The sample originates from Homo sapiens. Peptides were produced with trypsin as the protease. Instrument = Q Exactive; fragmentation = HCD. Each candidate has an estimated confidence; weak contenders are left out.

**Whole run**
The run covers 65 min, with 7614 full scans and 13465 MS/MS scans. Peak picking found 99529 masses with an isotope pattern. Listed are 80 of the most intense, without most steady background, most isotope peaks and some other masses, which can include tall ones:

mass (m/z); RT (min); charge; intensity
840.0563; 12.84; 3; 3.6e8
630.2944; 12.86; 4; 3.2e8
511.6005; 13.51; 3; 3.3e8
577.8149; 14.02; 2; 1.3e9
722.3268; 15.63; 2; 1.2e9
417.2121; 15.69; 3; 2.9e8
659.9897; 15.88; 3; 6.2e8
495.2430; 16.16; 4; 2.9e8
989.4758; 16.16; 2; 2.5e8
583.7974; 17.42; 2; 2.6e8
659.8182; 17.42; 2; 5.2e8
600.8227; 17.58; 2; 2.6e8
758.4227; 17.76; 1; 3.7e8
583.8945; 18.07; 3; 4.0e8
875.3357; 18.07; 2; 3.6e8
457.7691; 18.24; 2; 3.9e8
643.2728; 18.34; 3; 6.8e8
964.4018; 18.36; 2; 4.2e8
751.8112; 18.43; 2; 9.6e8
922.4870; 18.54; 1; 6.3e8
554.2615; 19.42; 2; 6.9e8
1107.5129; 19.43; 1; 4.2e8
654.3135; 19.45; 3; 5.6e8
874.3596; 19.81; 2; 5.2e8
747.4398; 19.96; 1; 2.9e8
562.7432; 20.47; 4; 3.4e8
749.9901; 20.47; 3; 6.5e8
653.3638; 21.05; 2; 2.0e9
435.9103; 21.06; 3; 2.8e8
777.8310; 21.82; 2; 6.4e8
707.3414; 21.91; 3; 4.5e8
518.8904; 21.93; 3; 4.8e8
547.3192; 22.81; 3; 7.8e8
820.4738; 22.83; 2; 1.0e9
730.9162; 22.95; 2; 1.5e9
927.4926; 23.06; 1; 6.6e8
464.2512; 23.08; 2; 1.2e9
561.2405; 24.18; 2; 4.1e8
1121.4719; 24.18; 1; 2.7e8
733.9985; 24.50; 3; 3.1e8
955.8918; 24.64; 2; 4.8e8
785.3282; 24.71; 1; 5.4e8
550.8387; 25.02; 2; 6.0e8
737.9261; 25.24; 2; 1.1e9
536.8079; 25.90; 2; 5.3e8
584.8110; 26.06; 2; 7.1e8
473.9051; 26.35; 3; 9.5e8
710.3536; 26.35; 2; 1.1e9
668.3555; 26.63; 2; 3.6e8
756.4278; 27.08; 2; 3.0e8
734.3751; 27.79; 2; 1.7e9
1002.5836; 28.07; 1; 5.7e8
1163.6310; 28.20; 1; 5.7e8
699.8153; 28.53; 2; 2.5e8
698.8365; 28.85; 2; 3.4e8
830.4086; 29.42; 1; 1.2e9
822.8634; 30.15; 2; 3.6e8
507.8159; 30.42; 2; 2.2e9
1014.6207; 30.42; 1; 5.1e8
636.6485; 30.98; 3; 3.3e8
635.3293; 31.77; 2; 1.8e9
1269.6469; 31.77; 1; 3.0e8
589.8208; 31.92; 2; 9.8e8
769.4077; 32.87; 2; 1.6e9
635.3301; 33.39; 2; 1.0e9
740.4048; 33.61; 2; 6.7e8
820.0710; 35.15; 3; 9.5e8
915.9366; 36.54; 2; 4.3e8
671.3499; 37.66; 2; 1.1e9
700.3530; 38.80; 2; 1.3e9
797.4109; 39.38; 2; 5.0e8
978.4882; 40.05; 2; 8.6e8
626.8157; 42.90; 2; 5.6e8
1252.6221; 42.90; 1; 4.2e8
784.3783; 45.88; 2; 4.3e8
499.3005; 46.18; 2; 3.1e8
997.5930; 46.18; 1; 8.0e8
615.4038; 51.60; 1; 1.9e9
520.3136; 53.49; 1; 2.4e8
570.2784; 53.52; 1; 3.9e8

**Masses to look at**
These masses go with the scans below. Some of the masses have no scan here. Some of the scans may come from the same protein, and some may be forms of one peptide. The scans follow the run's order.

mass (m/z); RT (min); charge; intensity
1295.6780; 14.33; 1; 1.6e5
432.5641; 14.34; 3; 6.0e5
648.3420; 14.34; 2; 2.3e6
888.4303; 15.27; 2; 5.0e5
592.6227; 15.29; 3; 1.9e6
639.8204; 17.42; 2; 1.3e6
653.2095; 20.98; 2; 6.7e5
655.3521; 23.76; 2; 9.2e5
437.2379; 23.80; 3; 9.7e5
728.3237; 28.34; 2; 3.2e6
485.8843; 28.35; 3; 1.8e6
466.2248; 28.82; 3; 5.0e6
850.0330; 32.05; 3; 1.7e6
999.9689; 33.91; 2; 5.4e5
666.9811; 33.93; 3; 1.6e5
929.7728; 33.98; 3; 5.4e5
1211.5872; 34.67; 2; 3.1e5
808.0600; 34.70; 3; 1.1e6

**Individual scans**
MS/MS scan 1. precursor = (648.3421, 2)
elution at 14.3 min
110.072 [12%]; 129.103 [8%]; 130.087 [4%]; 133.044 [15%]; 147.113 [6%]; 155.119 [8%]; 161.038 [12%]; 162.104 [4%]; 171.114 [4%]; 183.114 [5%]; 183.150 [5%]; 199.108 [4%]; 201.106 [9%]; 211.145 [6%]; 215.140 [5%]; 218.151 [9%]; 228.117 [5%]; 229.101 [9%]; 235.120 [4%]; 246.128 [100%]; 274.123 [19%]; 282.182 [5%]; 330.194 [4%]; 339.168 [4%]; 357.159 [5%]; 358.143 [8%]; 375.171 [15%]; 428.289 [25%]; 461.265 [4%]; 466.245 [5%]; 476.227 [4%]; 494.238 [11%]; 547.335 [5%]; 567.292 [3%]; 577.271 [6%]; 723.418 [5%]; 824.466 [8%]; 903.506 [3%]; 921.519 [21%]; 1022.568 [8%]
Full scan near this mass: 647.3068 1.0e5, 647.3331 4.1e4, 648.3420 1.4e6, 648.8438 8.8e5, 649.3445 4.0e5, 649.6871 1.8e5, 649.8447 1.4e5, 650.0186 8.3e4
Assignment: C[Carbamidomethyl]ITPTGTHPLAK
Certainty: 99%
Source protein: Progranulin (GRN, P28799)
Peak assignments: 147.11 -> y1+, 218.15 -> y2+, 428.29 -> y4+, 723.42 -> y7+, 824.47 -> y8+, 921.52 -> y9+, 461.27 -> y9++, 1022.57 -> y10+, 274.12 -> b2+, 375.17 -> b3+, 129.10 -> y1-H2O+, 130.09 -> y1-NH3+, 903.51 -> y9-H2O+, 357.16 -> b3-H2O+, 133.04 -> a1+, 246.13 -> a2+, 171.11 -> int. TP-CO, 183.15 -> int. PL-CO, 199.11 -> int. TP, 211.15 -> int. PL, 215.14 -> int. IT, 235.12 -> int. HP, 282.18 -> int. PLA, 494.24 -> int. PTGTH, 110.07 -> H immonium

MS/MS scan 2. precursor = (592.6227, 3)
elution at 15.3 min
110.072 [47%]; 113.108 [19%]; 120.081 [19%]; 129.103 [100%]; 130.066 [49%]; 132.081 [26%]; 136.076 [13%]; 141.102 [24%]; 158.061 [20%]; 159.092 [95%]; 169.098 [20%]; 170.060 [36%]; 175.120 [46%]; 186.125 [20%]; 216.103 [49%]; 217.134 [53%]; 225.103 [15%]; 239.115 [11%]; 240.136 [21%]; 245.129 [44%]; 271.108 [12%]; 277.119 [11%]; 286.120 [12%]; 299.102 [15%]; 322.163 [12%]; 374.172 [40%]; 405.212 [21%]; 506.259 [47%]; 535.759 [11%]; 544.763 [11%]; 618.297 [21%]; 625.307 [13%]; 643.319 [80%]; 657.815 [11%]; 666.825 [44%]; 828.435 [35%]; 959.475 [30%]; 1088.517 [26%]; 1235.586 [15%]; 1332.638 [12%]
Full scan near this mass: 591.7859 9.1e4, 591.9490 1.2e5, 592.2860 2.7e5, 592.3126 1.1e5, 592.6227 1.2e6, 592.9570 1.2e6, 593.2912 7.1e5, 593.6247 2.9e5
Assignment: WEKPFEMK[Carbamidomethyl]HTTER
Certainty: 90%
Peak assignments: 175.12 -> y1+, 405.21 -> y3+, 506.26 -> y4+, 643.32 -> y5+, 322.16 -> y5++, 828.44 -> y6+, 959.48 -> y7+, 1088.52 -> y8+, 544.76 -> y8++, 1235.59 -> y9+, 618.30 -> y9++, 1332.64 -> y10+, 666.83 -> y10++, 625.31 -> y5-H2O+, 535.76 -> y8-H2O++, 657.82 -> y10-H2O++, 217.13 -> int. PF-CO, 239.12 -> int. HT, 245.13 -> int. PF, 277.12 -> int. FE, 374.17 -> int. PFE, 110.07 -> H immonium, 120.08 -> F immonium, 159.09 -> W immonium

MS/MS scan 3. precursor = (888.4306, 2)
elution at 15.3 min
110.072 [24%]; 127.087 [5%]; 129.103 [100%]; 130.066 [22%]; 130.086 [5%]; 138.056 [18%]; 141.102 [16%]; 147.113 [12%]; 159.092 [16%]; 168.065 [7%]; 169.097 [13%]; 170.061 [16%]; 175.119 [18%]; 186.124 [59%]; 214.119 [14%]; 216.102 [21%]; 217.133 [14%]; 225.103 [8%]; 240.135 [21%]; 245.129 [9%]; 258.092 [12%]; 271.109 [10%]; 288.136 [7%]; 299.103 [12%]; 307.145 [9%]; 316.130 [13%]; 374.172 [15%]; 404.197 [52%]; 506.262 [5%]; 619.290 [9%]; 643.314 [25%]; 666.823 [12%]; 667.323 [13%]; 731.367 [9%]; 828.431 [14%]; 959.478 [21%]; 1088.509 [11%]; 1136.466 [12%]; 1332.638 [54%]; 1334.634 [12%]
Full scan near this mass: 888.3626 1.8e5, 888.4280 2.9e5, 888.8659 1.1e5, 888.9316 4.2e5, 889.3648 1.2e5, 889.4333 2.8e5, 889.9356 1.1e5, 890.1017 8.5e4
Same neutral mass as scan 2, at another charge and at about the same time. The peaks in common include scan 2's y1+, y4+, y5+, y6+, y7+, y8+, y10+ and y10++.
Assignment: WEKPFEMK[Carbamidomethyl]HTTER
Certainty: 75%
Peak assignments: 175.12 -> y1+, 506.26 -> y4+, 643.31 -> y5+, 828.43 -> y6+, 959.48 -> y7+, 1088.51 -> y8+, 1332.64 -> y10+, 666.82 -> y10++, 316.13 -> b2+, 288.14 -> a2+, 374.17 -> int. PFE, 110.07 -> H immonium, 159.09 -> W immonium, 667.32 -> y10++ isotope

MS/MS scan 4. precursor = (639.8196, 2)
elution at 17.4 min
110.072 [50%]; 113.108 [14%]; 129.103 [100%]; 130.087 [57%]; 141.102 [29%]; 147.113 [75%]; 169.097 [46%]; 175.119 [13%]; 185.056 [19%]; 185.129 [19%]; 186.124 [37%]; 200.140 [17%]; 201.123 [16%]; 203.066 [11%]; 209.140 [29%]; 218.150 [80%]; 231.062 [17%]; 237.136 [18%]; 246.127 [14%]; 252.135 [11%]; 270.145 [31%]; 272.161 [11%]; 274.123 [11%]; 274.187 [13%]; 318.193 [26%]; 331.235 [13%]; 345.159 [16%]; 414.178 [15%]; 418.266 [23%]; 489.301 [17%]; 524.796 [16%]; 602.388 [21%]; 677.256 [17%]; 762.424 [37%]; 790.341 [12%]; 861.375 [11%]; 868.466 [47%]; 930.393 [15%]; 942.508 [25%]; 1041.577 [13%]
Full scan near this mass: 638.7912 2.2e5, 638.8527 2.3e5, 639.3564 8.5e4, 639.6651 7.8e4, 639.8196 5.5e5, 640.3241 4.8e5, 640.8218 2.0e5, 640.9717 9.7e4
Assignment: DDTK[Carbamidomethyl]C[Carbamidomethyl]LASIAK
Certainty: 75%
Peak assignments: 147.11 -> y1+, 218.15 -> y2+, 331.24 -> y3+, 418.27 -> y4+, 489.30 -> y5+, 602.39 -> y6+, 762.42 -> y7+, 524.80 -> y9++, 231.06 -> b2+, 677.26 -> b5+, 790.34 -> b6+, 861.38 -> b7+, 129.10 -> y1-H2O+, 130.09 -> y1-NH3+, 200.14 -> y2-H2O+, 201.12 -> y2-NH3+, 930.39 -> b8-H2O+, 203.07 -> a2+, 185.13 -> int. LA, 246.13 -> int. C[Carbamidomethyl]L-CO, 272.16 -> int. LAS, 274.12 -> int. C[Carbamidomethyl]L, 345.16 -> int. C[Carbamidomethyl]LA

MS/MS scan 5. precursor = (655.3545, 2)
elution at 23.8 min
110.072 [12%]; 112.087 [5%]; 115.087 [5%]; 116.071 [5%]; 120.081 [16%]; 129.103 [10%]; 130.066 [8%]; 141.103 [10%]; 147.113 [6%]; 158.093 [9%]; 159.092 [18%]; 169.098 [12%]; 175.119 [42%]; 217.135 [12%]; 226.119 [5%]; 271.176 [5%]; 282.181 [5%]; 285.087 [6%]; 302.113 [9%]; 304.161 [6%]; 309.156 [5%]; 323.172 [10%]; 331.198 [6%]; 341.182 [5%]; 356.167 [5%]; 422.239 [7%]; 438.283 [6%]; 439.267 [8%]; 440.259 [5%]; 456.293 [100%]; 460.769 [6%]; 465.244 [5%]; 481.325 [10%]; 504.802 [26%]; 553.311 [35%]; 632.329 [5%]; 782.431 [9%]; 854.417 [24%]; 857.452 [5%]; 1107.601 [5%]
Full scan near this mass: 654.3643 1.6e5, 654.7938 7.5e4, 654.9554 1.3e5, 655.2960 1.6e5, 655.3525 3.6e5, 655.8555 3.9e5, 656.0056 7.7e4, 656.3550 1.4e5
Assignment: WDAPLRDPALR
Certainty: 90%
Source protein: Progranulin (GRN, P28799)
Peak assignments: 175.12 -> y1+, 456.29 -> y4+, 504.80 -> y9++, 302.11 -> b2+, 854.42 -> b7+, 158.09 -> y1-NH3+, 271.18 -> y2-NH3+, 438.28 -> y4-H2O+, 439.27 -> y4-NH3+, 553.31 -> y5-H2O+, 460.77 -> y8-NH3++, 141.10 -> int. AP-CO, 169.10 -> int. AP, 282.18 -> int. APL, 112.09 -> R-NH3 immonium, 159.09 -> W immonium

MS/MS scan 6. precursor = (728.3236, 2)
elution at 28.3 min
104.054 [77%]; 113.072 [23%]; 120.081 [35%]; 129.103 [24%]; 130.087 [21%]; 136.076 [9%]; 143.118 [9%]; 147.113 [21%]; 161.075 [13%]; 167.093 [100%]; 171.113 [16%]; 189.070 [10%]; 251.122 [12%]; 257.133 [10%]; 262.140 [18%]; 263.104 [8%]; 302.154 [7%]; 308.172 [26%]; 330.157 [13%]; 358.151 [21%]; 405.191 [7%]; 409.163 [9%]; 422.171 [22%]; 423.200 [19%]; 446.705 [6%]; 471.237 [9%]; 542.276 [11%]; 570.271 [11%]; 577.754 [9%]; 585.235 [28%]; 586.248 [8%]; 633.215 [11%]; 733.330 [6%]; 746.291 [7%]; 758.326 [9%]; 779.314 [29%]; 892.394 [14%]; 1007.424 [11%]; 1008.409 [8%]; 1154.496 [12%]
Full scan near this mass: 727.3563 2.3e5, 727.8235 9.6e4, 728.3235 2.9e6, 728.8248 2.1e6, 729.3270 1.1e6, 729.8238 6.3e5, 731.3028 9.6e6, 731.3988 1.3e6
Assignment: LGMFDLH[Carbamidomethyl]YC[Carbamidomethyl]DK
Certainty: 90%
Peak assignments: 147.11 -> y1+, 262.14 -> y2+, 422.17 -> y3+, 585.24 -> y4+, 779.31 -> y5+, 892.39 -> y6+, 446.71 -> y6++, 1007.42 -> y7+, 1154.50 -> y8+, 577.75 -> y8++, 171.11 -> b2+, 302.15 -> b3+, 129.10 -> y1-H2O+, 130.09 -> y1-NH3+, 143.12 -> a2+, 161.08 -> int. GM-CO, 189.07 -> int. GM, 263.10 -> int. FD, 308.17 -> int. LH[Carbamidomethyl], 330.16 -> int. H[Carbamidomethyl]Y-CO, 358.15 -> int. H[Carbamidomethyl]Y, 423.20 -> int. DLH[Carbamidomethyl], 471.24 -> int. LH[Carbamidomethyl]Y, 570.27 -> int. FDLH[Carbamidomethyl], 104.05 -> M immonium, 120.08 -> F immonium, 136.08 -> Y immonium

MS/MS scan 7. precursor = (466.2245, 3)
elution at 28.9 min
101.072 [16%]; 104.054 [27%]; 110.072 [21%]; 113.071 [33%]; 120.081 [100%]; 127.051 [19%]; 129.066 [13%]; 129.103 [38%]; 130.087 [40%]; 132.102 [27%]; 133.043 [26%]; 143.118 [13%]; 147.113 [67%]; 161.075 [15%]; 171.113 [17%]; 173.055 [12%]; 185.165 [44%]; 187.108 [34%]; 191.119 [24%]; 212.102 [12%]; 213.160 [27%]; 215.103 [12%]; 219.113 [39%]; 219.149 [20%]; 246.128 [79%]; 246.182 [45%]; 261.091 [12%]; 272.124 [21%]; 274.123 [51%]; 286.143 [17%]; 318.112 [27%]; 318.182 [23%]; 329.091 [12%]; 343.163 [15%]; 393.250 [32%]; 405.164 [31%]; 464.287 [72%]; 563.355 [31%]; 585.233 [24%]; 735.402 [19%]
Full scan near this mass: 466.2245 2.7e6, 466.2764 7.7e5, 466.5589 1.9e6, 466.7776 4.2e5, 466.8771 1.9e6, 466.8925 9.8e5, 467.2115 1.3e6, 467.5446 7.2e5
Assignment: C[Carbamidomethyl]LMEGAGDVAFVK
Certainty: 99%
Peak assignments: 147.11 -> y1+, 246.18 -> y2+, 393.25 -> y3+, 464.29 -> y4+, 563.36 -> y5+, 735.40 -> y7+, 274.12 -> b2+, 405.16 -> b3+, 129.10 -> y1-H2O+, 130.09 -> y1-NH3+, 133.04 -> a1+, 246.13 -> a2+, 101.07 -> int. GA-CO, 129.07 -> int. GA, 143.12 -> int. VA-CO, 171.11 -> int. VA, 173.06 -> int. GD, 187.11 -> int. DV-CO, 191.12 -> int. AF-CO, 215.10 -> int. DV, 219.11 -> int. AF, 261.09 -> int. ME, 272.12 -> int. GDV, 318.11 -> int. MEG, 318.18 -> int. VAF, 343.16 -> int. AGDV, 104.05 -> M immonium, 120.08 -> F immonium

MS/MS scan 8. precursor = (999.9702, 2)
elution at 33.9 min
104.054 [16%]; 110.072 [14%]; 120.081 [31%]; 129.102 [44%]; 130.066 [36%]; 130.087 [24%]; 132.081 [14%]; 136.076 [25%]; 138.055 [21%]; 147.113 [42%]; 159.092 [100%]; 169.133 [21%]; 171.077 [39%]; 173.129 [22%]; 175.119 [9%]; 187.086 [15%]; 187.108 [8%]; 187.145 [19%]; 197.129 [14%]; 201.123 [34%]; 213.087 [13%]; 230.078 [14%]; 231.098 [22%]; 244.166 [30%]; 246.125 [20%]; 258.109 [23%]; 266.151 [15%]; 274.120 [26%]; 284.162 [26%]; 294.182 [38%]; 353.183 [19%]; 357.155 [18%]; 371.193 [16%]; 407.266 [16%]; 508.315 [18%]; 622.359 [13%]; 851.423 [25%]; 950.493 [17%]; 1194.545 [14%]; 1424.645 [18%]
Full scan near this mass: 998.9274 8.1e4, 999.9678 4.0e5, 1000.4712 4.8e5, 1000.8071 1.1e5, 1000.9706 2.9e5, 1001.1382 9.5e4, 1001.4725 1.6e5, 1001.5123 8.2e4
Assignment: LSTSWTEEDVNDNTLFK
Certainty: 99%
Source protein: Follistatin (FST, P19883)
Peak assignments: 147.11 -> y1+, 294.18 -> y2+, 407.27 -> y3+, 508.32 -> y4+, 622.36 -> y5+, 851.42 -> y7+, 950.49 -> y8+, 1194.55 -> y10+, 1424.65 -> y12+, 201.12 -> b2+, 129.10 -> y1-H2O+, 130.09 -> y1-NH3+, 284.16 -> b3-H2O+, 371.19 -> b4-H2O+, 173.13 -> a2+, 213.09 -> int. TE-H2O, 230.08 -> int. ND, 231.10 -> int. TE, 246.13 -> int. SW-CO, 274.12 -> int. SW, 120.08 -> F immonium, 159.09 -> W immonium

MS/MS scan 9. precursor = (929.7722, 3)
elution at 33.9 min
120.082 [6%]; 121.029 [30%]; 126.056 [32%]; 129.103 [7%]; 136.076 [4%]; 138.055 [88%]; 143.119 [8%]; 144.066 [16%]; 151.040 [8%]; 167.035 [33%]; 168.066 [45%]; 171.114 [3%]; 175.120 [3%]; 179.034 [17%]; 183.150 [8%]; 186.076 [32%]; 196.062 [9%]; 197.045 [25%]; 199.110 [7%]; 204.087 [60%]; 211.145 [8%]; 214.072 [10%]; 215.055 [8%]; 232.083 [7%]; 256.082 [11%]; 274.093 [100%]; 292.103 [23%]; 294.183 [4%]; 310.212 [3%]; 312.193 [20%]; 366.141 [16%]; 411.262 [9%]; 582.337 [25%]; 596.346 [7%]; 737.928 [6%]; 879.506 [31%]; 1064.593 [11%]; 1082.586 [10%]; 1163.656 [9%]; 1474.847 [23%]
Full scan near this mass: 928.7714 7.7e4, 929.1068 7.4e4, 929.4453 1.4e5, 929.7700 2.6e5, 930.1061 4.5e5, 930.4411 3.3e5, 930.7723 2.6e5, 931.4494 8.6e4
Assignment: TPIVGQPSIPGGPVR, carrying O-linked sugar of composition HexNAc2Hex2NeuAc2 (+1312.455 Da) at an undetermined site
Certainty: 90%
Peak assignments: 175.12 -> y1+, 582.34 -> y6+, 879.51 -> y9+, 1064.59 -> y11+, 1163.66 -> y12+, 199.11 -> b2+, 312.19 -> b3+, 411.26 -> b4+, 596.35 -> b6+, 294.18 -> b3-H2O+, 171.11 -> a2+, 138.06 -> HexNAc fragment, 144.07 -> HexNAc fragment, 168.07 -> HexNAc-2H2O, 186.08 -> HexNAc-H2O, 204.09 -> HexNAc, 274.09 -> NeuAc-H2O, 292.10 -> NeuAc, 366.14 -> HexHexNAc, 737.93 -> Y0++, 1474.85 -> Y0+, 183.15 -> int. PI-CO, 211.15 -> int. PI, 310.21 -> int. PIV

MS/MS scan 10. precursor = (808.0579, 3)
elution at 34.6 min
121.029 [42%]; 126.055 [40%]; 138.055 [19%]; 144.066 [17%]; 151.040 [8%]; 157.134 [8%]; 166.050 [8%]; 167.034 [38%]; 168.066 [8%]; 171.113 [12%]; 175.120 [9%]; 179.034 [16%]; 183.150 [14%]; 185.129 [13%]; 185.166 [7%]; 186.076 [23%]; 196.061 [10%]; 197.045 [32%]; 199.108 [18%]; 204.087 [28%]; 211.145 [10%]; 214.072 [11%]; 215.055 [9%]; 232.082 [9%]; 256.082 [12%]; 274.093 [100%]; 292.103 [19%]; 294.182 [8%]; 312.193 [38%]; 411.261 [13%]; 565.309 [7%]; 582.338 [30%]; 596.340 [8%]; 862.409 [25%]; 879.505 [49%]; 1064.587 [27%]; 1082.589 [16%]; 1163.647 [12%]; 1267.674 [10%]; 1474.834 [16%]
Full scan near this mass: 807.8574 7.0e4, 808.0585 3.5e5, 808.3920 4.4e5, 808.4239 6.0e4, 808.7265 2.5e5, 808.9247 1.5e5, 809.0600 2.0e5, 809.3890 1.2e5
Assignment: TPIVGQPSIPGGPVR + O-linked sugar of composition HexNAc1Hex1NeuAc2 (+947.323 Da) (site open)
Certainty: 90%
Peak assignments: 175.12 -> y1+, 582.34 -> y6+, 879.51 -> y9+, 1064.59 -> y11+, 1163.65 -> y12+, 199.11 -> b2+, 312.19 -> b3+, 411.26 -> b4+, 596.34 -> b6+, 565.31 -> y6-NH3+, 294.18 -> b3-H2O+, 171.11 -> a2+, 138.06 -> HexNAc fragment, 144.07 -> HexNAc fragment, 168.07 -> HexNAc-2H2O, 186.08 -> HexNAc-H2O, 204.09 -> HexNAc, 274.09 -> NeuAc-H2O, 292.10 -> NeuAc, 1474.83 -> Y0+, 183.15 -> int. PI-CO, 211.15 -> int. PI

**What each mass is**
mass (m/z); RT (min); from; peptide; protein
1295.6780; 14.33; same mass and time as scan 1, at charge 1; C[Carbamidomethyl]ITPTGTHPLAK; GRN
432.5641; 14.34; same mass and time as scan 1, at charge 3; C[Carbamidomethyl]ITPTGTHPLAK; GRN
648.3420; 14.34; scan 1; C[Carbamidomethyl]ITPTGTHPLAK; GRN
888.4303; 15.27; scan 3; WEKPFEMK[Carbamidomethyl]HTTER (uncertain); -
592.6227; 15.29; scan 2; WEKPFEMK[Carbamidomethyl]HTTER; -
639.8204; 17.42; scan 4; DDTK[Carbamidomethyl]C[Carbamidomethyl]LASIAK (uncertain); -
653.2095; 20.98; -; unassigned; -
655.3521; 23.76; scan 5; WDAPLRDPALR; GRN
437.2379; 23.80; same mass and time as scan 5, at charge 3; WDAPLRDPALR; GRN
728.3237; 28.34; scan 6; LGMFDLH[Carbamidomethyl]YC[Carbamidomethyl]DK; -
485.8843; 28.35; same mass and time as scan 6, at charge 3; LGMFDLH[Carbamidomethyl]YC[Carbamidomethyl]DK; -
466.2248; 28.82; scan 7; C[Carbamidomethyl]LMEGAGDVAFVK; -
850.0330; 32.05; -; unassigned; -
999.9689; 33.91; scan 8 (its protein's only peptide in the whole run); LSTSWTEEDVNDNTLFK; FST (rests on one peptide)
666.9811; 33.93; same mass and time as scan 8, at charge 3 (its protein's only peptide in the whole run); LSTSWTEEDVNDNTLFK; FST (rests on one peptide)
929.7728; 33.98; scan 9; TPIVGQPSIPGGPVR and O-linked sugar of composition HexNAc2Hex2NeuAc2 (+1312.455 Da), position not fixed by the fragments; -
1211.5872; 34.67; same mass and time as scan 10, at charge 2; TPIVGQPSIPGGPVR with O-linked sugar of composition HexNAc1Hex1NeuAc2 (+947.323 Da) (unlocalised); -
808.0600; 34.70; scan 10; TPIVGQPSIPGGPVR, carrying O-linked sugar of composition HexNAc1Hex1NeuAc2 (+947.323 Da) at an undetermined site; -

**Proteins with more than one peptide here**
- Scans 1 and 5: 2 peptides of Progranulin (GRN, P28799). These scans cover residues 178-189 and 580-590 of its 593 residues.